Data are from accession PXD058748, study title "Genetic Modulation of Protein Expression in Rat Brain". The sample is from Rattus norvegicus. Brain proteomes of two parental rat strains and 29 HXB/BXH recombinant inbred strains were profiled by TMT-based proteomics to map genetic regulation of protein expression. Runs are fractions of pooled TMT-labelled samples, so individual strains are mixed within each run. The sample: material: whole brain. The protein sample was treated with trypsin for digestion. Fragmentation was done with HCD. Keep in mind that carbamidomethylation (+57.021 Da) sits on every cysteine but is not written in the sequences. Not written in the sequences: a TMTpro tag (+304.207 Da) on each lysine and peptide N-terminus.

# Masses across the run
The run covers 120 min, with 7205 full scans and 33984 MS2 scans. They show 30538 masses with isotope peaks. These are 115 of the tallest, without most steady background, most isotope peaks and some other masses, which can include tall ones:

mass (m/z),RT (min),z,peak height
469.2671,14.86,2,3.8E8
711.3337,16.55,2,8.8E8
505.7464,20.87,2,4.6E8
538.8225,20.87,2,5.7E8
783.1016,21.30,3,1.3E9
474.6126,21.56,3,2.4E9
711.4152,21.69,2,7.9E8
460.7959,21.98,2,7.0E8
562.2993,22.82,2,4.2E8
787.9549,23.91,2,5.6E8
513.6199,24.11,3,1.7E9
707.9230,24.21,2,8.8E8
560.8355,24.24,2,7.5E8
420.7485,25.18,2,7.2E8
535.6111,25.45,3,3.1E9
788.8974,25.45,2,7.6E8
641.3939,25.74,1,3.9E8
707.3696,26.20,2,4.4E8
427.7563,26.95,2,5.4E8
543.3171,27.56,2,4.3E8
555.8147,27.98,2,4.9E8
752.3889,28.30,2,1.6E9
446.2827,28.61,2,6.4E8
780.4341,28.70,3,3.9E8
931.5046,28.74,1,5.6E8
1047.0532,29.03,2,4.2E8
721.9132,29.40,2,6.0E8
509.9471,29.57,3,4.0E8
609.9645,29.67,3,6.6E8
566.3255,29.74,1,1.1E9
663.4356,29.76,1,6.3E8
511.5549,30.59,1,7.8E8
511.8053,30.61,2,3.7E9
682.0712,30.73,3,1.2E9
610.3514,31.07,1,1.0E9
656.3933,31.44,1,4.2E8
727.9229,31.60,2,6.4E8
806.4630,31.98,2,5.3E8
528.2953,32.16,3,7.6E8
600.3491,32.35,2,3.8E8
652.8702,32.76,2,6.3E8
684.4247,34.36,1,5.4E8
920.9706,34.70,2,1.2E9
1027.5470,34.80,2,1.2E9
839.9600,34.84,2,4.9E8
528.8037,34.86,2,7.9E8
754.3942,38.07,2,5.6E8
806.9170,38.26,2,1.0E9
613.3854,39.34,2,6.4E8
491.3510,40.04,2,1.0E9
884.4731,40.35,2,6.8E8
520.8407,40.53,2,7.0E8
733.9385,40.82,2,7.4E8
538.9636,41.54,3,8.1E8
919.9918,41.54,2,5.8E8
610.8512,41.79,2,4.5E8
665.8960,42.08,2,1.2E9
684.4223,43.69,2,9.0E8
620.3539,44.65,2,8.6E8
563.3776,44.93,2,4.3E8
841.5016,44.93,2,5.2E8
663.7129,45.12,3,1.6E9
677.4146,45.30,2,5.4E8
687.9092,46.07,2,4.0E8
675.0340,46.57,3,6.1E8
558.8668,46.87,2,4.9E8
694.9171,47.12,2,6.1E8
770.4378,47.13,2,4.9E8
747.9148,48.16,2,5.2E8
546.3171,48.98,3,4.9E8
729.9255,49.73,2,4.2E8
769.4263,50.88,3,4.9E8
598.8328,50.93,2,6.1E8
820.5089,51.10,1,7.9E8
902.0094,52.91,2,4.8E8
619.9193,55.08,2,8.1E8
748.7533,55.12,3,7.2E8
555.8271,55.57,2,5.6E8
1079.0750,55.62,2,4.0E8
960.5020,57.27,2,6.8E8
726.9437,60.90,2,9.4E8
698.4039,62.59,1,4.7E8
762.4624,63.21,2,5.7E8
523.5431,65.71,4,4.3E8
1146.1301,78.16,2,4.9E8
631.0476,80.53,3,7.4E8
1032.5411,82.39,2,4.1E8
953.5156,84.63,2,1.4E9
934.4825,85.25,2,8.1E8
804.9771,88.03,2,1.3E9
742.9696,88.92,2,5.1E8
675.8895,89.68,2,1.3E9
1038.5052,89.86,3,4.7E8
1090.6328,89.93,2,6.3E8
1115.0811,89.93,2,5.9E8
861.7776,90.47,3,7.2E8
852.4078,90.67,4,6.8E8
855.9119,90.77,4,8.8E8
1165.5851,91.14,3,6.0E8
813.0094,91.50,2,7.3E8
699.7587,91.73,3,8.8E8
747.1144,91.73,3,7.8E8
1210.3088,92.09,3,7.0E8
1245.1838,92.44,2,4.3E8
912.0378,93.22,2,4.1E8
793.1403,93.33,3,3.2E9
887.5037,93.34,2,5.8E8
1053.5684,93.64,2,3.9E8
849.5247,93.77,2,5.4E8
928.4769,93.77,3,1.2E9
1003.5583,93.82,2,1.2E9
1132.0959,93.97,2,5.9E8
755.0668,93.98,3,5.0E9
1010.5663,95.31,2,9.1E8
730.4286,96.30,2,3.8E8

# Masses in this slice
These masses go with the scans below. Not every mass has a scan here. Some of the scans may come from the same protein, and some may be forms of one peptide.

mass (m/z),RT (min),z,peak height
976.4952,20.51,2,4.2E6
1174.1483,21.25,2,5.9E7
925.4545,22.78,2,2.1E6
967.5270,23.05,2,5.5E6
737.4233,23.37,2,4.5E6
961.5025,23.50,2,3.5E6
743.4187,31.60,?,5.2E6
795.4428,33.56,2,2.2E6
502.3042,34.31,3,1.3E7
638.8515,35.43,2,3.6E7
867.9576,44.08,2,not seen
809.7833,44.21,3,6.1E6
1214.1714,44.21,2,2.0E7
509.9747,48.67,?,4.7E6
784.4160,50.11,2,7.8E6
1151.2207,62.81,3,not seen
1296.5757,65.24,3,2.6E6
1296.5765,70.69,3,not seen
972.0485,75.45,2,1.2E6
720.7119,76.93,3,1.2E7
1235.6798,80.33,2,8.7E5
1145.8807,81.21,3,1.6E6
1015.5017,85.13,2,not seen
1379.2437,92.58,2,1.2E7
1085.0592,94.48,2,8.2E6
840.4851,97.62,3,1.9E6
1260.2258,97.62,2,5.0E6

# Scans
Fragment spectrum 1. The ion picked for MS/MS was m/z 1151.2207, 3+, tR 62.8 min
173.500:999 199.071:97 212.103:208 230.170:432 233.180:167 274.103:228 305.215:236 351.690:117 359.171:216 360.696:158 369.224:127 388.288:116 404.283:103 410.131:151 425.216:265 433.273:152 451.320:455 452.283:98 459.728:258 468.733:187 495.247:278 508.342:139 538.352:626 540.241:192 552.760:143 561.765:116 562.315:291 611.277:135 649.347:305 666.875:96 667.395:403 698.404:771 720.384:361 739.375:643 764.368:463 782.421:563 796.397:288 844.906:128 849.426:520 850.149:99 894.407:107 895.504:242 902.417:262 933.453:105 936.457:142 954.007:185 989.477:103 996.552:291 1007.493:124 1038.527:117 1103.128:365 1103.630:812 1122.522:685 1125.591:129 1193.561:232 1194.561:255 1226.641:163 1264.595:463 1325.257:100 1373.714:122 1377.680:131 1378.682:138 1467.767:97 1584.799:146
Interpretation: GAESAESADAAIM[+15.9949]NNDPNFTETIDESK (confidence 90%)
Source protein: Contactin associated protein 2 (Cntnap2, A0A8I6GH02)
Peak annotations: 451.320 is y(1) | 538.352 is y(2) | 667.395 is y(3) | 782.421 is y(4) | 895.504 is y(5) | 996.552 is y(6) | 1125.591 is y(7) | 1226.641 is y(8) | 1373.714 is y(9) | 1584.799 is y(11) | 433.273 is b(2) | 562.315 is b(3) | 649.347 is b(4) | 720.384 is b(5) | 849.426 is b(6) | 936.457 is b(7) | 1007.493 is b(8) | 1122.522 is b(9) | 1193.561 is b(10) | 1264.595 is b(11) | 1377.680 is b(12) | 989.477 is b(8)-H2O | 274.103 is internal SAD | 359.171 is internal PNF | 305.215 is cleaved tag | 1194.561 is b(10) M+1 | 1378.682 is b(12) M+1

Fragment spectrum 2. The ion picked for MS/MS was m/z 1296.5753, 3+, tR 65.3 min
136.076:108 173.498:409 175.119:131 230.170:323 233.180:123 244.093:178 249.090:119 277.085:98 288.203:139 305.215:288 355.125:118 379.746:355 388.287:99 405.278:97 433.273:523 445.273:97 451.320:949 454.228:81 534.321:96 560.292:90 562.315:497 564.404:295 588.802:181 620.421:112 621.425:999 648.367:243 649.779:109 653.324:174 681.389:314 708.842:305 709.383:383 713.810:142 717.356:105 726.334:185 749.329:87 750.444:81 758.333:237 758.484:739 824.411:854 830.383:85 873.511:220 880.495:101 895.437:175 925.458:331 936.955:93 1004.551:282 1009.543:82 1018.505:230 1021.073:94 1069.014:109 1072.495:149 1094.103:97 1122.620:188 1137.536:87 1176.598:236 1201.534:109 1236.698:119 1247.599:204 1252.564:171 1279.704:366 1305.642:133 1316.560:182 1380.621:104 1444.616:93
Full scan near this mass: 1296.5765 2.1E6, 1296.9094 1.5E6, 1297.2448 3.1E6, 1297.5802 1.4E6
Interpretation: QEFDTM[+15.9949]EDQAGDYTM[+15.9949]LQDQEGDMDHGLK (confidence 99%)
Source protein: Microtubule-associated protein tau (Mapt, P19332)
Peak annotations: 451.320 is y(1) | 564.404 is y(2) | 621.425 is y(3) | 758.484 is y(4) | 379.746 is y(4)(2+) | 873.511 is y(5) | 1004.551 is y(6) | 560.292 is y(7)(2+) | 1176.598 is y(8) | 588.802 is y(8)(2+) | 1305.642 is y(9) | 653.324 is y(9)(2+) | 717.356 is y(10)(2+) | 895.437 is y(13)(2+) | 433.273 is b(1) | 562.315 is b(2) | 709.383 is b(3) | 824.411 is b(4) | 925.458 is b(5) | 1072.495 is b(6) | 1201.534 is b(7) | 1316.560 is b(8) | 1444.616 is b(9) | 708.842 is y(10)-NH3(2+) | 830.383 is y(12)-NH3(2+) | 1137.536 is b(7)-CH4SO | 1252.564 is b(8)-CH4SO | 1380.621 is b(9)-CH4SO | 405.278 is a(1) | 534.321 is a(2) | 681.389 is a(3) | 244.093 is internal DQ | 249.090 is internal TM[+15.9949] | 277.085 is internal M[+15.9949]E | 136.076 is Imm-Y | 305.215 is cleaved tag

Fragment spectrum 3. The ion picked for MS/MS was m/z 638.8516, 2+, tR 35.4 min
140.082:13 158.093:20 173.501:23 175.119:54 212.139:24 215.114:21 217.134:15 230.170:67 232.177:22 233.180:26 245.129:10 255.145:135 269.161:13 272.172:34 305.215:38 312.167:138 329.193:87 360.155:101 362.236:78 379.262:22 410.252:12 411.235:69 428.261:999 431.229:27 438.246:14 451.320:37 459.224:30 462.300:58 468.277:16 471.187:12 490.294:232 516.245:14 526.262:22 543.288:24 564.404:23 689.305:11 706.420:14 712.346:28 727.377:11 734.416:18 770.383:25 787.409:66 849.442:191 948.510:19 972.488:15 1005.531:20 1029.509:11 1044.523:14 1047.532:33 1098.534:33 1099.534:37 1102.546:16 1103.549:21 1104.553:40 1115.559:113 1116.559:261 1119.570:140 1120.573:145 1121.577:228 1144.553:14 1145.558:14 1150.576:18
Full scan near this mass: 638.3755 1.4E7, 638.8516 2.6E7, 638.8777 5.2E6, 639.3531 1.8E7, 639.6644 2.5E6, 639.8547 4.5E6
Interpretation: GQPFDVGPR (confidence 99%)
Source protein: Mitogen-activated protein kinase 3 (Mapk3, P21708)
Peak annotations: 175.119 is y(1) | 272.172 is y(2) | 329.193 is y(3) | 428.261 is y(4) | 543.288 is y(5) | 787.409 is y(7) | 362.236 is b(1) | 490.294 is b(2) | 734.416 is b(4) | 849.442 is b(5) | 948.510 is b(6) | 1005.531 is b(7) | 158.093 is y(1)-NH3 | 255.145 is y(2)-NH3 | 312.167 is y(3)-NH3 | 410.252 is y(4)-H2O | 411.235 is y(4)-NH3 | 526.262 is y(5)-NH3 | 770.383 is y(7)-NH3 | 462.300 is a(2) | 706.420 is a(4) | 217.134 is internal PF-CO | 245.129 is internal PF | 360.155 is internal PFD | 459.224 is internal PFDV | 516.245 is internal PFDVG | 305.215 is cleaved tag

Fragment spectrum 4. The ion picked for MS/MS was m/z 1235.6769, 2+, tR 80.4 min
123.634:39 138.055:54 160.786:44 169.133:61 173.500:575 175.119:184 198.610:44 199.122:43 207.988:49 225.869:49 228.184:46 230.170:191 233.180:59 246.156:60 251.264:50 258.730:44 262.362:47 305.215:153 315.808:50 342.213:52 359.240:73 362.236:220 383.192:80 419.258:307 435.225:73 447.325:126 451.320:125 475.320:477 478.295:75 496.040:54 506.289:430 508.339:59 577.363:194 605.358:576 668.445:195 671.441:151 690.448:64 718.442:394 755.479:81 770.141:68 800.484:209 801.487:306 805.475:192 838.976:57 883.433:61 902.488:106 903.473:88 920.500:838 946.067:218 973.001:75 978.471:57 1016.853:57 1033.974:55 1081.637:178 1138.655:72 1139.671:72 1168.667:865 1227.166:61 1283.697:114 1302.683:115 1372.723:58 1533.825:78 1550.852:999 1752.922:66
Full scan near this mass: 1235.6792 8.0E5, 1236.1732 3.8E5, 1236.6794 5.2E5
Interpretation: NSVLSDPGLDSPQTSPVILAR (confidence 99%)
Source protein: Rho guanine nucleotide exchange factor 11 (Arhgef11, F1LQS9)
Peak annotations: 175.119 is y(1) | 246.156 is y(2) | 359.240 is y(3) | 668.445 is y(6) | 755.479 is y(7) | 1081.637 is y(10) | 1168.667 is y(11) | 1283.697 is y(12) | 1550.852 is y(15) | 1752.922 is y(17) | 419.258 is b(1) | 506.289 is b(2) | 605.358 is b(3) | 718.442 is b(4) | 805.475 is b(5) | 920.500 is b(6) | 1302.683 is b(10) | 342.213 is y(3)-NH3 | 1533.825 is y(15)-NH3 | 902.488 is b(6)-H2O | 903.473 is b(6)-NH3 | 478.295 is a(2) | 577.363 is a(3) | 690.448 is a(4) | 1227.166 is precursor-NH3(2+) | 383.192 is internal DPGL | 305.215 is cleaved tag

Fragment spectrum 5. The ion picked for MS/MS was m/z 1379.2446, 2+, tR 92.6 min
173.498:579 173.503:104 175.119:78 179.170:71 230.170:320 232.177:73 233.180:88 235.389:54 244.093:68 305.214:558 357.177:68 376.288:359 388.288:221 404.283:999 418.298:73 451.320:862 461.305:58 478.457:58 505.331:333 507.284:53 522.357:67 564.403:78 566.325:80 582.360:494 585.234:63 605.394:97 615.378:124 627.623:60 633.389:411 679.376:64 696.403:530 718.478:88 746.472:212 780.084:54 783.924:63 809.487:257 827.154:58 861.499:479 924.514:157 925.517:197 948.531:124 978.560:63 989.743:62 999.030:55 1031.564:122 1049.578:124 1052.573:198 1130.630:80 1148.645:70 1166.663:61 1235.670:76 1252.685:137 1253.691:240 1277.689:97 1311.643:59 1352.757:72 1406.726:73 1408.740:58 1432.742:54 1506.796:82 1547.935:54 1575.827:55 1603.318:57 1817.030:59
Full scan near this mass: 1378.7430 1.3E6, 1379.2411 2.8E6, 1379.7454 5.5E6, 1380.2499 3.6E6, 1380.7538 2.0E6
Interpretation: VTQLDSTVEEVSLQDINMK (confidence 99%)
Source protein: Wiskott-Aldrich syndrome protein family member (Wasf3, M0R7F3)
Peak annotations: 451.320 is y(1) | 582.360 is y(2) | 696.403 is y(3) | 809.487 is y(4) | 924.514 is y(5) | 1052.573 is y(6) | 1252.685 is y(8) | 404.283 is b(1) | 505.331 is b(2) | 633.389 is b(3) | 746.472 is b(4) | 861.499 is b(5) | 948.531 is b(6) | 1049.578 is b(7) | 1148.645 is b(8) | 1277.689 is b(9) | 1406.726 is b(10) | 679.376 is y(3)-NH3 | 1235.670 is y(8)-NH3 | 615.378 is b(3)-H2O | 1031.564 is b(7)-H2O | 1130.630 is b(8)-H2O | 376.288 is a(1) | 605.394 is a(3) | 718.478 is a(4) | 244.093 is internal QD | 357.177 is internal QLD | 305.214 is cleaved tag

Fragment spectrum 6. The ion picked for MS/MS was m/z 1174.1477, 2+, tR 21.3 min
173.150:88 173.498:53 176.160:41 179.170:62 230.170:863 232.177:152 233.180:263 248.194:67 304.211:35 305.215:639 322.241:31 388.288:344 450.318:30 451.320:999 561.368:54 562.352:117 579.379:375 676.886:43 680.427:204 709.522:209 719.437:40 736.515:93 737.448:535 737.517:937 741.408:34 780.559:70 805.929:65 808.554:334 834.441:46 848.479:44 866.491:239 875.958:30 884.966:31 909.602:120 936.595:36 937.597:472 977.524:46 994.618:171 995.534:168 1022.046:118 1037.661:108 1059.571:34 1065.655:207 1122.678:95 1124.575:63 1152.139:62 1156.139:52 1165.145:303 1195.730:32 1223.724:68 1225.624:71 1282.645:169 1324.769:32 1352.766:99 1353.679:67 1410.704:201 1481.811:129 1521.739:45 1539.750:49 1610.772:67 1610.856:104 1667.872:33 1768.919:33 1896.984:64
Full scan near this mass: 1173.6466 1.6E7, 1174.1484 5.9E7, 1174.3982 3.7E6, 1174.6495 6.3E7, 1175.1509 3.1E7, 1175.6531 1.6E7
Interpretation: KAEGAGTEEEGTQK (confidence 99%)
Source protein: Brain acid soluble protein 1 (Basp1, Q05175)
Peak annotations: 451.320 is y(1) | 579.379 is y(2) | 680.427 is y(3) | 737.448 is y(4) | 866.491 is y(5) | 995.534 is y(6) | 1124.575 is y(7) | 1225.624 is y(8) | 1282.645 is y(9) | 1353.679 is y(10) | 1410.704 is y(11) | 1539.750 is y(12) | 1610.772 is y(13) | 737.517 is b(1) | 808.554 is b(2) | 937.597 is b(3) | 994.618 is b(4) | 1065.655 is b(5) | 1122.678 is b(6) | 1223.724 is b(7) | 1352.766 is b(8) | 676.886 is b(8)(2+) | 1481.811 is b(9) | 741.408 is b(9)(2+) | 1610.856 is b(10) | 805.929 is b(10)(2+) | 1667.872 is b(11) | 834.441 is b(11)(2+) | 1768.919 is b(12) | 884.966 is b(12)(2+) | 1896.984 is b(13) | 561.368 is y(2)-H2O | 562.352 is y(2)-NH3 | 719.437 is y(4)-H2O | 848.479 is y(5)-H2O | 977.524 is y(6)-H2O | 1521.739 is y(12)-H2O | 875.958 is b(12)-H2O(2+) | 709.522 is a(1) | 780.559 is a(2) | 909.602 is a(3) | 1037.661 is a(5) | 1195.730 is a(7) | 1324.769 is a(8) | 1165.145 is precursor-H2O(2+) | 305.215 is cleaved tag

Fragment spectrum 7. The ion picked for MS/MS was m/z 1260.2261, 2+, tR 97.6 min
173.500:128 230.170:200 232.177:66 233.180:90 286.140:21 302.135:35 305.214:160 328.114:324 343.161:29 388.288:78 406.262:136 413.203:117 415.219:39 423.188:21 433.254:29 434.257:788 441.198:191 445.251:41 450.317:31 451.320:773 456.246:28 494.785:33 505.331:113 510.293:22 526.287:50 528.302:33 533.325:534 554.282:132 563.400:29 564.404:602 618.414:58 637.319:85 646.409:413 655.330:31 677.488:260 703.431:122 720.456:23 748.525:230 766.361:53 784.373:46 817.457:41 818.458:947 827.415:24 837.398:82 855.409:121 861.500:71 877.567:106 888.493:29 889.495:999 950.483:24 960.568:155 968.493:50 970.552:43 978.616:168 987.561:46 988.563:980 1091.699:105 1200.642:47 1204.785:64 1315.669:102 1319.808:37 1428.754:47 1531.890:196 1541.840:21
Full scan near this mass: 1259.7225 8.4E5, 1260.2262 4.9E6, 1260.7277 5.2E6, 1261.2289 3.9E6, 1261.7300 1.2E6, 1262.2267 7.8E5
Interpretation: EVLGDAVPDDILTEAILK (confidence 99%)
Source protein: HBS1-like protein (Hbs1l, Q6AXM7)
Peak annotations: 451.320 is y(1) | 564.404 is y(2) | 677.488 is y(3) | 748.525 is y(4) | 877.567 is y(5) | 978.616 is y(6) | 1091.699 is y(7) | 1204.785 is y(8) | 1319.808 is y(9) | 1531.890 is y(11) | 434.257 is b(1) | 533.325 is b(2) | 646.409 is b(3) | 703.431 is b(4) | 818.458 is b(5) | 889.495 is b(6) | 988.563 is b(7) | 1200.642 is b(9) | 1315.669 is b(10) | 1428.754 is b(11) | 1541.840 is b(12) | 970.552 is b(7)-H2O | 406.262 is a(1) | 505.331 is a(2) | 618.414 is a(3) | 861.500 is a(6) | 960.568 is a(7) | 286.140 is internal LGD | 302.135 is internal TEA | 328.114 is internal PDD | 343.161 is internal GDAV | 415.219 is internal LTEA | 441.198 is internal PDDI | 554.282 is internal PDDIL | 655.330 is internal PDDILT | 305.214 is cleaved tag

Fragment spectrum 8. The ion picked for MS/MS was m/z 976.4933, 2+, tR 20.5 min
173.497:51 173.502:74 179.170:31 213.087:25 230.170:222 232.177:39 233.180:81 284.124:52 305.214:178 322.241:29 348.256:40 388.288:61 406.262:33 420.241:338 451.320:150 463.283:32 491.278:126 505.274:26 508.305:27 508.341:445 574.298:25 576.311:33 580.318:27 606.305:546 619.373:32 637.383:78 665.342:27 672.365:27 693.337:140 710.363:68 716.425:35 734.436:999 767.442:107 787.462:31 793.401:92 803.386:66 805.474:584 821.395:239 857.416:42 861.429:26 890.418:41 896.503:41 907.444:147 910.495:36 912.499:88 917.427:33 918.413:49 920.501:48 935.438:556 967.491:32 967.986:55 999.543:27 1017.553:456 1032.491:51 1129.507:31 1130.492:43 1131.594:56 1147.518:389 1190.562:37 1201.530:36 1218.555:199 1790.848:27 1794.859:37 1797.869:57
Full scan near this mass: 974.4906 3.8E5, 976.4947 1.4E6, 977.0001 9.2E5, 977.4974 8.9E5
Interpretation: DADSQNPDAPEGK (confidence 99%)
Source protein: Coatomer subunit alpha (Copa, G3V6T1)
Peak annotations: 451.320 is y(1) | 508.341 is y(2) | 637.383 is y(3) | 734.436 is y(4) | 805.474 is y(5) | 920.501 is y(6) | 1017.553 is y(7) | 1131.594 is y(8) | 420.241 is b(1) | 491.278 is b(2) | 606.305 is b(3) | 693.337 is b(4) | 821.395 is b(5) | 935.438 is b(6) | 1032.491 is b(7) | 1147.518 is b(8) | 1218.555 is b(9) | 619.373 is y(3)-H2O | 716.425 is y(4)-H2O | 787.462 is y(5)-H2O | 999.543 is y(7)-H2O | 803.386 is b(5)-H2O | 917.427 is b(6)-H2O | 918.413 is b(6)-NH3 | 1129.507 is b(8)-H2O | 1130.492 is b(8)-NH3 | 1201.530 is b(9)-NH3 | 463.283 is a(2) | 665.342 is a(4) | 793.401 is a(5) | 907.444 is a(6) | 1190.562 is a(9) | 967.491 is precursor-H2O(2+) | 967.986 is precursor-NH3(2+) | 213.087 is internal PD | 284.124 is internal PDA | 305.214 is cleaved tag

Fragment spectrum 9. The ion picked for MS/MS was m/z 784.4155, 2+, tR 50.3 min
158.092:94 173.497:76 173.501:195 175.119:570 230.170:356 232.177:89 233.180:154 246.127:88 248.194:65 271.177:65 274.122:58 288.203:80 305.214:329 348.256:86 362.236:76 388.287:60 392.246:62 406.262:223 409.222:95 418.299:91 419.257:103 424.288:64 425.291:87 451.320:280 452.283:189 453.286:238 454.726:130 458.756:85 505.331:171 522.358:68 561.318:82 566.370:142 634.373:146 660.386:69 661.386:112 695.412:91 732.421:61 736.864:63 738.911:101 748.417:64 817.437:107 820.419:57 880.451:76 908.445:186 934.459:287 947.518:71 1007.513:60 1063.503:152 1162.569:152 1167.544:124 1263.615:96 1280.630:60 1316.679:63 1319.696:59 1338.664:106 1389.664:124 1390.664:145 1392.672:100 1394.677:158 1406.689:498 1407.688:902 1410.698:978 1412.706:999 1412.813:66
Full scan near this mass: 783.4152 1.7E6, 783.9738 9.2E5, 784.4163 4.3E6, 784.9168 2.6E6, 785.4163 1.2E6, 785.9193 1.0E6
Interpretation: TVENCVCILR (confidence 99%)
Source protein: Catenin delta 2 (Ctnnd2, F1M787)
Peak annotations: 175.119 is y(1) | 288.203 is y(2) | 561.318 is y(4) | 660.386 is y(5) | 820.419 is y(6) | 934.459 is y(7) | 1063.503 is y(8) | 1162.569 is y(9) | 406.262 is b(1) | 505.331 is b(2) | 634.373 is b(3) | 748.417 is b(4) | 908.445 is b(5) | 1007.513 is b(6) | 1167.544 is b(7) | 1280.630 is b(8) | 158.092 is y(1)-NH3 | 271.177 is y(2)-NH3 | 880.451 is a(5) | 305.214 is cleaved tag

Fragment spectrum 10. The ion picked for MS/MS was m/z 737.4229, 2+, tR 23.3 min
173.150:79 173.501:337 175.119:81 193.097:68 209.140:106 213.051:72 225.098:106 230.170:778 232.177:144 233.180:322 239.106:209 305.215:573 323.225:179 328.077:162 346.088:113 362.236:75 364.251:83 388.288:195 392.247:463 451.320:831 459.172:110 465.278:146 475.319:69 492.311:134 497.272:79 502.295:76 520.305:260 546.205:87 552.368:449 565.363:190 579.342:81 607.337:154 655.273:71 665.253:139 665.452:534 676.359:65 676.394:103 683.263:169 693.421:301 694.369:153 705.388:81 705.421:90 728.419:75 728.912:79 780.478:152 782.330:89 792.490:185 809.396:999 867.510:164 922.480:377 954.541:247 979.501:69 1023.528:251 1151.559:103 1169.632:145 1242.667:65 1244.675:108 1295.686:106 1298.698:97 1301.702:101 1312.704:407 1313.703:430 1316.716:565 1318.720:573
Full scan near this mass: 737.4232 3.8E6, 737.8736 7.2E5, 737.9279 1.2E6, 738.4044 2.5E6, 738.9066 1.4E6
Interpretation: SQSSDLTK (confidence 99%)
Source protein: HBS1-like protein (Hbs1l, Q6AXM7) (or a close relative)
Peak annotations: 451.320 is y(1) | 552.368 is y(2) | 665.452 is y(3) | 780.478 is y(4) | 867.510 is y(5) | 954.541 is y(6) | 392.247 is b(1) | 520.305 is b(2) | 607.337 is b(3) | 694.369 is b(4) | 809.396 is b(5) | 922.480 is b(6) | 1023.528 is b(7) | 502.295 is b(2)-H2O | 676.359 is b(4)-H2O | 364.251 is a(1) | 492.311 is a(2) | 579.342 is a(3) | 728.419 is precursor-H2O(2+) | 728.912 is precursor-NH3(2+) | 305.215 is cleaved tag

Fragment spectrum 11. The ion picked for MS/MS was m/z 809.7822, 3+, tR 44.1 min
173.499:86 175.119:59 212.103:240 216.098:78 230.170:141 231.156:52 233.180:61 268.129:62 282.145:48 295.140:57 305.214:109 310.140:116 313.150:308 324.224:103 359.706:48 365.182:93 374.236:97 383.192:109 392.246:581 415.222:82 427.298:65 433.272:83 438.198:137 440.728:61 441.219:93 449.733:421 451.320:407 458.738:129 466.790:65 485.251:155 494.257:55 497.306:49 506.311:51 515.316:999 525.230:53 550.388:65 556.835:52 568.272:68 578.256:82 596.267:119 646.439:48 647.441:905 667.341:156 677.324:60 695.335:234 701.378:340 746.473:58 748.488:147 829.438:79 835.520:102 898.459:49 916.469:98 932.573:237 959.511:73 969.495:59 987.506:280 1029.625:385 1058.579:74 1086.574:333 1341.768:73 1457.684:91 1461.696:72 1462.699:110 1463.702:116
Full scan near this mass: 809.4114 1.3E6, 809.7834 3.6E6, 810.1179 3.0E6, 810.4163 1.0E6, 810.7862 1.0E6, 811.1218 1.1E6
Interpretation: SPPDQSAVPNTPPSTPVK (confidence 99%)
Source protein: Alpha-adducin (Add1, Q63028)
Peak annotations: 451.320 is y(1) | 550.388 is y(2) | 647.441 is y(3) | 324.224 is y(3)(2+) | 748.488 is y(4) | 835.520 is y(5) | 932.573 is y(6) | 466.790 is y(6)(2+) | 1029.625 is y(7) | 515.316 is y(7)(2+) | 1341.768 is y(10) | 392.246 is b(1) | 701.378 is b(4) | 829.438 is b(5) | 916.469 is b(6) | 987.506 is b(7) | 1086.574 is b(8) | 506.311 is y(7)-H2O(2+) | 556.835 is y(8)-H2O(2+) | 898.459 is b(6)-H2O | 969.495 is b(7)-H2O | 959.511 is a(7) | 1058.579 is a(8) | 212.103 is internal PN | 216.098 is internal QS | 282.145 is internal PPS | 295.140 is internal PNT-H2O | 310.140 is internal PPD | 313.150 is internal PNT | 383.192 is internal TPPS | 438.198 is internal PPDQ | 525.230 is internal PPDQS | 596.267 is internal PPDQSA | 305.214 is cleaved tag

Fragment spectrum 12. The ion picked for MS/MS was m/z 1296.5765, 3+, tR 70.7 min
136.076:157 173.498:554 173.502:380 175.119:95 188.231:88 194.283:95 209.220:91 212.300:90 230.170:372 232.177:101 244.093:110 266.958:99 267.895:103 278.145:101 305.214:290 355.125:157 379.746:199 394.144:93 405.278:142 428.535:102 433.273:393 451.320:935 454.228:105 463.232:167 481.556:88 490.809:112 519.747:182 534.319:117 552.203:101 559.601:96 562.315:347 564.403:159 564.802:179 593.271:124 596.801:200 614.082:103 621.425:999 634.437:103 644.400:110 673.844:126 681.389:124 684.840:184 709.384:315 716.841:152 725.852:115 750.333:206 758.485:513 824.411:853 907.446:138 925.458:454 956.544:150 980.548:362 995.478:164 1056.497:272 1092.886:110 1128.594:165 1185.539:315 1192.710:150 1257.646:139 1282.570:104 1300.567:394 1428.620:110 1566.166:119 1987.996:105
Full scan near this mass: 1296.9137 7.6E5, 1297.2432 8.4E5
The same precursor as scan 2, but 5 min later. A modification may sit on another residue here, which would move the fragments between the two sites. Shared peaks include scan 2's b(3), b(4), b(5), y(1), y(2), y(3), y(4) and y(4)(2+).
Interpretation: QEFDTMEDQAGDYTM[+15.9949]LQDQEGDM[+15.9949]DHGLK (confidence 99%)
Source protein: Microtubule-associated protein tau (Mapt, P19332)
Peak annotations: 451.320 is y(1) | 564.403 is y(2) | 621.425 is y(3) | 758.485 is y(4) | 379.746 is y(4)(2+) | 596.801 is y(8)(2+) | 433.273 is b(1) | 562.315 is b(2) | 709.384 is b(3) | 824.411 is b(4) | 925.458 is b(5) | 1056.497 is b(6) | 1185.539 is b(7) | 1300.567 is b(8) | 1428.620 is b(9) | 956.544 is y(6)-CH4SO | 1128.594 is y(8)-CH4SO | 564.802 is y(8)-CH4SO(2+) | 1257.646 is y(9)-CH4SO | 716.841 is y(10)-NH3(2+) | 907.446 is b(5)-H2O | 405.278 is a(1) | 534.319 is a(2) | 681.389 is a(3) | 244.093 is internal DQ | 136.076 is Imm-Y | 305.214 is cleaved tag

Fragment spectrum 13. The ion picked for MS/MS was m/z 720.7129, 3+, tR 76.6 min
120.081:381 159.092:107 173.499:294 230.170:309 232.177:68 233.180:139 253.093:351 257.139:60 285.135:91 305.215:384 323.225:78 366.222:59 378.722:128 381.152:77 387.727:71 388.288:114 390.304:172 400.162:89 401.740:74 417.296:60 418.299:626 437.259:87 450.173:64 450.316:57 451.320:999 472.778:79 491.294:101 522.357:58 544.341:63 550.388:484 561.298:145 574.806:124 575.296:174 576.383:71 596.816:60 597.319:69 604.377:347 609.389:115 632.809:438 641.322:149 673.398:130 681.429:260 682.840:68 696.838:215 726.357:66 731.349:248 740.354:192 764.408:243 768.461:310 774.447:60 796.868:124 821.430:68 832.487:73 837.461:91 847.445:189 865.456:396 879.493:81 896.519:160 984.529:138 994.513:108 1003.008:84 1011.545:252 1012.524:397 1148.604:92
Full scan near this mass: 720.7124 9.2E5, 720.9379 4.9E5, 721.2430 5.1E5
Interpretation: LWCTFHDQSMVK (confidence 99%)
Source protein: Aldo-keto reductase family 1 member B1 (Akr1b1, P07943)
Peak annotations: 451.320 is y(1) | 550.388 is y(2) | 681.429 is y(3) | 768.461 is y(4) | 896.519 is y(5) | 1011.545 is y(6) | 1148.604 is y(7) | 574.806 is y(7)(2+) | 418.299 is b(1) | 604.377 is b(2) | 764.408 is b(3) | 865.456 is b(4) | 1012.524 is b(5) | 575.296 is b(6)(2+) | 632.809 is b(7)(2+) | 696.838 is b(8)(2+) | 740.354 is b(9)(2+) | 879.493 is y(5)-NH3 | 847.445 is b(4)-H2O | 994.513 is b(5)-H2O | 731.349 is b(9)-H2O(2+) | 796.868 is b(10)-H2O(2+) | 390.304 is a(1) | 576.383 is a(2) | 837.461 is a(4) | 984.529 is a(5) | 253.093 is internal HD | 257.139 is internal FH-CO | 285.135 is internal FH | 381.152 is internal HDQ | 400.162 is internal FHD | 120.081 is Imm-F | 159.092 is Imm-W | 305.215 is cleaved tag

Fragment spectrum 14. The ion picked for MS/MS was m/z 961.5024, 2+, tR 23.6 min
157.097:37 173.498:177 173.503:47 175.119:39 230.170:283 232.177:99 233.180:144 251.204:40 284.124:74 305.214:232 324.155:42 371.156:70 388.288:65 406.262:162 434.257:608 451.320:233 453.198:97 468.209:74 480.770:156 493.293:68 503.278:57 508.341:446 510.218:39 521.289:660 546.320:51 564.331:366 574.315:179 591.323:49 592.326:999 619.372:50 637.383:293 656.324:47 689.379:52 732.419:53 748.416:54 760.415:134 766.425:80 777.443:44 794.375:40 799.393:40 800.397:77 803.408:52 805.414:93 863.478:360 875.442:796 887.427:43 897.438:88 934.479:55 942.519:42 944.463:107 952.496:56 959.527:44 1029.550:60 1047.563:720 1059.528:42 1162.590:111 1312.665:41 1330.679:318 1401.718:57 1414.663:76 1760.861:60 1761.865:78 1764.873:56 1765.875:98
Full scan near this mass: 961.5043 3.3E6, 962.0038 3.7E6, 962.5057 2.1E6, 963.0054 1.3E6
Interpretation: ESAPADSPPEEGK (confidence 99%)
Source protein: Isoform 3 of Breast carcinoma-amplified sequence 1 homolog (Bcas1, Q3ZB98-3) (or a close relative)
Peak annotations: 451.320 is y(1) | 508.341 is y(2) | 637.383 is y(3) | 766.425 is y(4) | 863.478 is y(5) | 480.770 is y(6)(2+) | 1047.563 is y(7) | 1162.590 is y(8) | 1330.679 is y(10) | 1401.718 is y(11) | 434.257 is b(1) | 521.289 is b(2) | 592.326 is b(3) | 689.379 is b(4) | 760.415 is b(5) | 875.442 is b(6) | 1059.528 is b(8) | 1414.663 is b(11) | 619.372 is y(3)-H2O | 748.416 is y(4)-H2O | 942.519 is y(6)-H2O | 1029.550 is y(7)-H2O | 1312.665 is y(10)-H2O | 503.278 is b(2)-H2O | 574.315 is b(3)-H2O | 944.463 is b(7)-H2O | 406.262 is a(1) | 493.293 is a(2) | 564.331 is a(3) | 732.419 is a(5) | 952.496 is precursor-H2O(2+) | 284.124 is internal PAD | 324.155 is internal PPE | 371.156 is internal PADS | 453.198 is internal PPEE | 468.209 is internal PADSP | 510.218 is internal PPEEG | 305.214 is cleaved tag

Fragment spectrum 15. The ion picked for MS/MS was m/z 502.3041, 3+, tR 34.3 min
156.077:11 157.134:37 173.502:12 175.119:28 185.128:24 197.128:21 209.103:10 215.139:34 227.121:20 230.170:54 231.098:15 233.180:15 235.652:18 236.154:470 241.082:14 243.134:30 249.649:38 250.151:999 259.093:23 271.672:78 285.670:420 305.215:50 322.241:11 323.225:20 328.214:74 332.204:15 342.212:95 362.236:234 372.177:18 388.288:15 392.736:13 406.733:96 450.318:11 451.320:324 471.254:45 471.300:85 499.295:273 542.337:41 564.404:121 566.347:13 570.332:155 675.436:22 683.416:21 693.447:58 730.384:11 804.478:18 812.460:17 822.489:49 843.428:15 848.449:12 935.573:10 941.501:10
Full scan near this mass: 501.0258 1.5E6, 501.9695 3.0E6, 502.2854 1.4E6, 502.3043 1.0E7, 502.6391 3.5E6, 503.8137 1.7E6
Interpretation: GHALEEIK (confidence 99%)
Source protein: KH RNA binding domain containing, signal transduction associated 3 (Khdrbs3, A0ABK0LBZ8)
Peak annotations: 451.320 is y(1) | 564.404 is y(2) | 693.447 is y(3) | 822.489 is y(4) | 935.573 is y(5) | 362.236 is b(1) | 499.295 is b(2) | 250.151 is b(2)(2+) | 570.332 is b(3) | 285.670 is b(3)(2+) | 683.416 is b(4) | 342.212 is b(4)(2+) | 812.460 is b(5) | 406.733 is b(5)(2+) | 941.501 is b(6) | 471.254 is b(6)(2+) | 675.436 is y(3)-H2O | 804.478 is y(4)-H2O | 471.300 is a(2) | 542.337 is a(3) | 157.134 is internal AL-CO | 185.128 is internal AL | 209.103 is internal HA | 215.139 is internal LE-CO | 231.098 is internal EE-CO | 241.082 is internal EE-H2O | 243.134 is internal LE | 259.093 is internal EE | 372.177 is internal LEE | 305.215 is cleaved tag

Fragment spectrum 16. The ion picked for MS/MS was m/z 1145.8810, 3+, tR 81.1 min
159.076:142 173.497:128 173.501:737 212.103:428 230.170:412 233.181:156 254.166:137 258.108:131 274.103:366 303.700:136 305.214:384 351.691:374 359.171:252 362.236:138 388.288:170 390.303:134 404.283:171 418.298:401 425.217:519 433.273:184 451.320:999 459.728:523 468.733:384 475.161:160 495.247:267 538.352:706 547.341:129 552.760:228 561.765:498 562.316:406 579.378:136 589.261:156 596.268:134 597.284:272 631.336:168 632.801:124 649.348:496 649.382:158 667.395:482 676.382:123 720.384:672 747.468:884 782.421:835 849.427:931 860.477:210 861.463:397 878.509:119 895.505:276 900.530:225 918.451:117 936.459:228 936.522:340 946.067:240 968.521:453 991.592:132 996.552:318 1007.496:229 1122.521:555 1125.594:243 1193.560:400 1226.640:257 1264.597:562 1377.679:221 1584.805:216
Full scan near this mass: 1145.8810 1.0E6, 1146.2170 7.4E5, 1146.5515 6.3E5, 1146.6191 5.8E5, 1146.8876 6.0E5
Compared with scan 1, the neutral mass is about 16.02 Da lighter. Recurring here: that scan's y(2), y(3), y(4), y(5), y(6), y(7), y(8) and y(11).
Interpretation: GAESAESADAAIMNNDPNFTETIDESK (confidence 99%)
Source protein: Contactin associated protein 2 (Cntnap2, A0A8I6GH02)
Peak annotations: 451.320 is y(1) | 538.352 is y(2) | 667.395 is y(3) | 782.421 is y(4) | 895.505 is y(5) | 996.552 is y(6) | 1125.594 is y(7) | 1226.640 is y(8) | 1584.805 is y(11) | 362.236 is b(1) | 433.273 is b(2) | 562.316 is b(3) | 649.348 is b(4) | 720.384 is b(5) | 849.427 is b(6) | 936.459 is b(7) | 1007.496 is b(8) | 1122.521 is b(9) | 1193.560 is b(10) | 1264.597 is b(11) | 1377.679 is b(12) | 649.382 is y(3)-H2O | 631.336 is b(4)-H2O | 918.451 is b(7)-H2O | 159.076 is internal SA | 212.103 is internal PN | 258.108 is internal ADA | 274.103 is internal SAD | 359.171 is internal IMN | 475.161 is internal MNND | 589.261 is internal PNFTE | 305.214 is cleaved tag

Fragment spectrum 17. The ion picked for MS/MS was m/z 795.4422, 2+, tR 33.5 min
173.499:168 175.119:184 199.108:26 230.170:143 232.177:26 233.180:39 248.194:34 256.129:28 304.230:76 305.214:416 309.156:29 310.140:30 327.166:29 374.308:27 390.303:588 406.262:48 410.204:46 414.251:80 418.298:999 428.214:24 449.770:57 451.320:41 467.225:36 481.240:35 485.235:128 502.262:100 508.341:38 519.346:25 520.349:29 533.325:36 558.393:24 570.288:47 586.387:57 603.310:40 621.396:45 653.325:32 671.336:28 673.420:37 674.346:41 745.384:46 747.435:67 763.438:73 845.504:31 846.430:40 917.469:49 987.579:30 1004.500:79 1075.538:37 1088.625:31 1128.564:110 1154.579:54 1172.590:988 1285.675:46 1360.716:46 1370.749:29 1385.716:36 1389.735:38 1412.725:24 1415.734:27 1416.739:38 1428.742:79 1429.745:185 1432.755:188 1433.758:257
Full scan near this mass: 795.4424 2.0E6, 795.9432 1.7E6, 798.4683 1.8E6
Interpretation: LPASATAATPTER (confidence 99%)
Source protein: Zinc finger protein 771 (Zfp771, F1M1R7)
Peak annotations: 175.119 is y(1) | 502.262 is y(4) | 603.310 is y(5) | 674.346 is y(6) | 745.384 is y(7) | 846.430 is y(8) | 917.469 is y(9) | 1004.500 is y(10) | 1075.538 is y(11) | 1172.590 is y(12) | 418.298 is b(1) | 586.387 is b(3) | 673.420 is b(4) | 845.504 is b(6) | 987.579 is b(8) | 1088.625 is b(9) | 485.235 is y(4)-NH3 | 1154.579 is y(12)-H2O | 390.303 is a(1) | 558.393 is a(3) | 199.108 is internal TP | 256.129 is internal PAS | 327.166 is internal PASA | 428.214 is internal PASAT | 305.214 is cleaved tag

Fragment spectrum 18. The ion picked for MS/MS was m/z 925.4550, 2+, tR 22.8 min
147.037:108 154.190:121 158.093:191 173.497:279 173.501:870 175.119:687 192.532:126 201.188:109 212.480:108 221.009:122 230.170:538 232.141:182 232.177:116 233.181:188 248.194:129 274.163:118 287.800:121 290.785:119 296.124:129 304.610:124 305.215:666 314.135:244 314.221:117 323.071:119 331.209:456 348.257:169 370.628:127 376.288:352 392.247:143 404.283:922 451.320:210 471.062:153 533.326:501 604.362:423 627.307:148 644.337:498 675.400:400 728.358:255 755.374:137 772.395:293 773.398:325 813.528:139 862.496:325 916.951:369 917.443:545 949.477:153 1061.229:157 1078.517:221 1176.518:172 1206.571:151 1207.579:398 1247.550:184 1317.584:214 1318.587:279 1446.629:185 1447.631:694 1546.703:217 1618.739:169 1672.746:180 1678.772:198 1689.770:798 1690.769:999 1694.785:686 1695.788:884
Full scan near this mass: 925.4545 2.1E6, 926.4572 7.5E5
Interpretation: VEAANCEQPSEVGR (confidence 99%)
Source protein: Protein Mdm4 (Mdm4, Q5XIN1)
Peak annotations: 175.119 is y(1) | 232.141 is y(2) | 331.209 is y(3) | 644.337 is y(6) | 772.395 is y(7) | 1317.584 is y(12) | 1446.629 is y(13) | 404.283 is b(1) | 533.326 is b(2) | 604.362 is b(3) | 675.400 is b(4) | 949.477 is b(6) | 1078.517 is b(7) | 1206.571 is b(8) | 158.093 is y(1)-NH3 | 627.307 is y(6)-NH3 | 755.374 is y(7)-NH3 | 376.288 is a(1) | 916.951 is precursor-NH3(2+) | 296.124 is internal PSE-H2O | 314.135 is internal PSE | 305.215 is cleaved tag | 1318.587 is y(12) M+1

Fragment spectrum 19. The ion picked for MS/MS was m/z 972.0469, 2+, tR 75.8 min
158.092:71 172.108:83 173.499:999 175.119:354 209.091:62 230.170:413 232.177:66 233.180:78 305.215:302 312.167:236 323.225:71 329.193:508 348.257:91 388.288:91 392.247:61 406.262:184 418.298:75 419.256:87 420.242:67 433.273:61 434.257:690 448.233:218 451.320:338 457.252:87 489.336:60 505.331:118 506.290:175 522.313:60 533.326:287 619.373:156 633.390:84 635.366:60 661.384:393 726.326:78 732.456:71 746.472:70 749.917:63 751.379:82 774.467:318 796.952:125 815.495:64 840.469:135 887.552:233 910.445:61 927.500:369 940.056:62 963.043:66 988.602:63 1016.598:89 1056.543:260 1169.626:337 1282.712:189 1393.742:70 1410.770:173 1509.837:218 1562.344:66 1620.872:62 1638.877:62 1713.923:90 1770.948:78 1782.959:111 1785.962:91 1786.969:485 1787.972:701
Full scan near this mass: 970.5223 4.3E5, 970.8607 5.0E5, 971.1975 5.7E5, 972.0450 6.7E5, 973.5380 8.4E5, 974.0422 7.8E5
Interpretation: EVQLVETGGGLVQPGR (confidence 99%)
Source protein: Ighg protein (Ighg, Q4VBH1)
Peak annotations: 175.119 is y(1) | 329.193 is y(3) | 457.252 is y(4) | 840.469 is y(9) | 1169.626 is y(12) | 1282.712 is y(13) | 1410.770 is y(14) | 1509.837 is y(15) | 434.257 is b(1) | 533.326 is b(2) | 661.384 is b(3) | 774.467 is b(4) | 158.092 is y(1)-NH3 | 312.167 is y(3)-NH3 | 1393.742 is y(14)-NH3 | 406.262 is a(1) | 505.331 is a(2) | 633.390 is a(3) | 746.472 is a(4) | 963.043 is precursor-H2O(2+) | 305.215 is cleaved tag

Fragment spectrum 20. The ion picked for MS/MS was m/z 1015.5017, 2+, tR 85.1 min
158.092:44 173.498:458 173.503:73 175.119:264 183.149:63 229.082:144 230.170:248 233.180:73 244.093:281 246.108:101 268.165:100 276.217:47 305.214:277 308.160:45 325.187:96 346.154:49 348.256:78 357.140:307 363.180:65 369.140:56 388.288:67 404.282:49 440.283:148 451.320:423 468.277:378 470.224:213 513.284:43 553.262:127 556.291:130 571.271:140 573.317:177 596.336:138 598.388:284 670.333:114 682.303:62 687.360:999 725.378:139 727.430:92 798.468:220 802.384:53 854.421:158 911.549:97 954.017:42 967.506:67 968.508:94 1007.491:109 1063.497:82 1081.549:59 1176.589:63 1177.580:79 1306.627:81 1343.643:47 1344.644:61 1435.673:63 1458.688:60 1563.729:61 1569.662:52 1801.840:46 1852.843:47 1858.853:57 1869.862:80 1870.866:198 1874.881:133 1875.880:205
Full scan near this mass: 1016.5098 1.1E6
Interpretation: YQEELNFDNPLGMR (confidence 99%)
Source protein: Ubiquitin carboxyl-terminal hydrolase 15 (Usp15, Q9R085)
Peak annotations: 175.119 is y(1) | 363.180 is y(3) | 573.317 is y(5) | 687.360 is y(6) | 802.384 is y(7) | 1063.497 is y(9) | 1176.589 is y(10) | 468.277 is b(1) | 596.336 is b(2) | 725.378 is b(3) | 854.421 is b(4) | 967.506 is b(5) | 1081.549 is b(6) | 1343.643 is b(8) | 158.092 is y(1)-NH3 | 346.154 is y(3)-NH3 | 556.291 is y(5)-NH3 | 670.333 is y(6)-NH3 | 440.283 is a(1) | 268.165 is internal PLG | 325.187 is internal NPL | 305.214 is cleaved tag | 1344.644 is b(8) M+1

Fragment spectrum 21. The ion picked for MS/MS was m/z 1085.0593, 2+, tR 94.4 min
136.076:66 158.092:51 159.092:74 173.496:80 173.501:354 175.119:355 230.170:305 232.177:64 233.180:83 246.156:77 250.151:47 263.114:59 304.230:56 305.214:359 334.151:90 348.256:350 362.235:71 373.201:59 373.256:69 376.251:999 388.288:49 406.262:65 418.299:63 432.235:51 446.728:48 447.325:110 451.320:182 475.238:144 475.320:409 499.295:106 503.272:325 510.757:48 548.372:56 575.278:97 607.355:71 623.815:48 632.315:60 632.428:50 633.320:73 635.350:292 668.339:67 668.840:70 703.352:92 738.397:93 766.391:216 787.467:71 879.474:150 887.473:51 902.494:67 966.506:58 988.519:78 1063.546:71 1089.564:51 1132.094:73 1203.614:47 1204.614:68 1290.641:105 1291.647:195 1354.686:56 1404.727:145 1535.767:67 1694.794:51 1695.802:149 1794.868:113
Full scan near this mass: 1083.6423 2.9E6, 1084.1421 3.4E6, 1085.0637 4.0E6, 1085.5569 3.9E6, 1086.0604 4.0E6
Interpretation: AVCMLSNTTAIAEAWAR (confidence 99%)
Source protein: Tubulin alpha-1B chain (Tuba1b, Q6P9V9) (or a close relative)
Peak annotations: 175.119 is y(1) | 246.156 is y(2) | 432.235 is y(3) | 503.272 is y(4) | 632.315 is y(5) | 703.352 is y(6) | 887.473 is y(8) | 988.519 is y(9) | 1089.564 is y(10) | 1203.614 is y(11) | 1290.641 is y(12) | 1694.794 is y(15) | 376.251 is b(1) | 475.320 is b(2) | 635.350 is b(3) | 766.391 is b(4) | 879.474 is b(5) | 966.506 is b(6) | 158.092 is y(1)-NH3 | 348.256 is a(1) | 447.325 is a(2) | 607.355 is a(3) | 738.397 is a(4) | 159.092 is Imm-W | 305.214 is cleaved tag | 1204.614 is y(11) M+1

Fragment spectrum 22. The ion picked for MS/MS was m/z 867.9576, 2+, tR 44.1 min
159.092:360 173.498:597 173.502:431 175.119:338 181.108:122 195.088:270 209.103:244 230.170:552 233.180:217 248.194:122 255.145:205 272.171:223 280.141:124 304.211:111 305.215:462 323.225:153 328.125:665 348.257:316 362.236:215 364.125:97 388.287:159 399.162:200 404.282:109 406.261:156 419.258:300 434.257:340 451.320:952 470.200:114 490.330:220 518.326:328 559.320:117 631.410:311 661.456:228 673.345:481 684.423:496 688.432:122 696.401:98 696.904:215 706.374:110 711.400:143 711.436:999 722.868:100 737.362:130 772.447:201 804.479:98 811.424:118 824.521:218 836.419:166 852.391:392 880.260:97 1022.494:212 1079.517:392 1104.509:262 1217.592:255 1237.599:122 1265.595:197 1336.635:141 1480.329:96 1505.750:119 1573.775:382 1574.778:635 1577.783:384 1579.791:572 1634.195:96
Interpretation: GGVLGSTGEGCALPR (confidence 99%)
Source protein: Cytoplasmic tRNA 2-thiolation protein 1 (Ctu1, B1WBV0)
Peak annotations: 175.119 is y(1) | 272.171 is y(2) | 673.345 is y(6) | 1104.509 is y(11) | 1217.592 is y(12) | 362.236 is b(1) | 419.258 is b(2) | 518.326 is b(3) | 631.410 is b(4) | 688.432 is b(5) | 255.145 is y(2)-NH3 | 490.330 is a(3) | 305.215 is cleaved tag

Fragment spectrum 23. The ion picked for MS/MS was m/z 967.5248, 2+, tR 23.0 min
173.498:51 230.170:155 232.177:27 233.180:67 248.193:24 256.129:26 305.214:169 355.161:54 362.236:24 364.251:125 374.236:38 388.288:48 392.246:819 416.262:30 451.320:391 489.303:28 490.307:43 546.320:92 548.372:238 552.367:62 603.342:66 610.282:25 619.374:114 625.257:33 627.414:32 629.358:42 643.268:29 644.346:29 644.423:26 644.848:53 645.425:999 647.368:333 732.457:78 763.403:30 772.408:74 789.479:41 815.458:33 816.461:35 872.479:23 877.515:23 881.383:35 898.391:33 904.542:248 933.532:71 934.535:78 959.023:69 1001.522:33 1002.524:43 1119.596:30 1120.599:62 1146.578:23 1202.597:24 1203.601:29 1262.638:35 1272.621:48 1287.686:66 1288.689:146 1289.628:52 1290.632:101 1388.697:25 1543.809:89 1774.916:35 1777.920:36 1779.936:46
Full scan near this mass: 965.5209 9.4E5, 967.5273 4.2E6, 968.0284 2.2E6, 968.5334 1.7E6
Interpretation: SPGTPAGEGSGSPPK (confidence 99%)
Source protein: Alpha-adducin (Add1, Q63028)
Peak annotations: 451.320 is y(1) | 548.372 is y(2) | 645.425 is y(3) | 732.457 is y(4) | 789.479 is y(5) | 933.532 is y(7) | 1119.596 is y(9) | 1287.686 is y(11) | 644.346 is y(11)(2+) | 392.246 is b(1) | 489.303 is b(2) | 546.320 is b(3) | 647.368 is b(4) | 815.458 is b(6) | 872.479 is b(7) | 1001.522 is b(8) | 1202.597 is b(11) | 1289.628 is b(12) | 627.414 is y(3)-H2O | 629.358 is b(4)-H2O | 364.251 is a(1) | 619.374 is a(4) | 959.023 is precursor-NH3(2+) | 256.129 is internal PGT | 355.161 is internal PAGE | 305.214 is cleaved tag | 934.535 is y(7) M+1 | 1203.601 is b(11) M+1

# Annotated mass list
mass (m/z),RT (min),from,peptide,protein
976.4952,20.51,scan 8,DADSQNPDAPEGK,Copa
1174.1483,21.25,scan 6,KAEGAGTEEEGTQK,Basp1
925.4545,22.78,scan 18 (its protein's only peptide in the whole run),VEAANCEQPSEVGR,Mdm4 (rests on one peptide)
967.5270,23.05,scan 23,SPGTPAGEGSGSPPK,Add1
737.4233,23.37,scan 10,SQSSDLTK,Hbs1l (or a close relative)
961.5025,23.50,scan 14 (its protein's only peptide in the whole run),ESAPADSPPEEGK,Bcas1 (or a close relative) (rests on one peptide)
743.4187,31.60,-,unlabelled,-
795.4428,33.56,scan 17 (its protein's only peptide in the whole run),LPASATAATPTER,Zfp771 (rests on one peptide)
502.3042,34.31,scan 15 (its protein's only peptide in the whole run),GHALEEIK,Khdrbs3 (rests on one peptide)
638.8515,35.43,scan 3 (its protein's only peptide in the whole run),GQPFDVGPR,Mapk3 (rests on one peptide)
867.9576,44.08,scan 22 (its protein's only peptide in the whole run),GGVLGSTGEGCALPR,Ctu1 (rests on one peptide)
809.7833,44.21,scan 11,SPPDQSAVPNTPPSTPVK,Add1
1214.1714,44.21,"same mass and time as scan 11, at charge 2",SPPDQSAVPNTPPSTPVK,Add1
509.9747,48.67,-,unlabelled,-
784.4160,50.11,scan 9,TVENCVCILR,Ctnnd2
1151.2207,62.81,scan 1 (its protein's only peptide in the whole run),GAESAESADAAIM[+15.9949]NNDPNFTETIDESK,Cntnap2 (rests on one peptide)
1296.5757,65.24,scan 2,QEFDTM[+15.9949]EDQAGDYTM[+15.9949]LQDQEGDMDHGLK,Mapt
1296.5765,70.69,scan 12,QEFDTMEDQAGDYTM[+15.9949]LQDQEGDM[+15.9949]DHGLK,Mapt
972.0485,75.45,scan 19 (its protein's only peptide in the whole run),EVQLVETGGGLVQPGR,Ighg (rests on one peptide)
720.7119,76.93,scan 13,LWCTFHDQSMVK,Akr1b1
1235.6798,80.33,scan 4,NSVLSDPGLDSPQTSPVILAR,Arhgef11
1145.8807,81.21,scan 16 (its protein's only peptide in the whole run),GAESAESADAAIMNNDPNFTETIDESK,Cntnap2 (rests on one peptide)
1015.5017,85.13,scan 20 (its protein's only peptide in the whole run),YQEELNFDNPLGMR,Usp15 (rests on one peptide)
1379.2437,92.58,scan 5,VTQLDSTVEEVSLQDINMK,Wasf3
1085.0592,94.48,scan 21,AVCMLSNTTAIAEAWAR,Tuba1b (or a close relative)
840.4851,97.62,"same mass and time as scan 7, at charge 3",EVLGDAVPDDILTEAILK,Hbs1l
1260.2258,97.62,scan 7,EVLGDAVPDDILTEAILK,Hbs1l

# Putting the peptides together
- Scans 7 and 10: 2 peptides of HBS1-like protein (Hbs1l, Q6AXM7). These scans cover residues 86-103 and 451-458 of its 679 residues. 1 of the peptides could also come from a close relative.
- Scans 11 and 23: 2 peptides of Alpha-adducin (Add1, Q63028). These scans cover residues 355-369 and 600-617 of its 735 residues.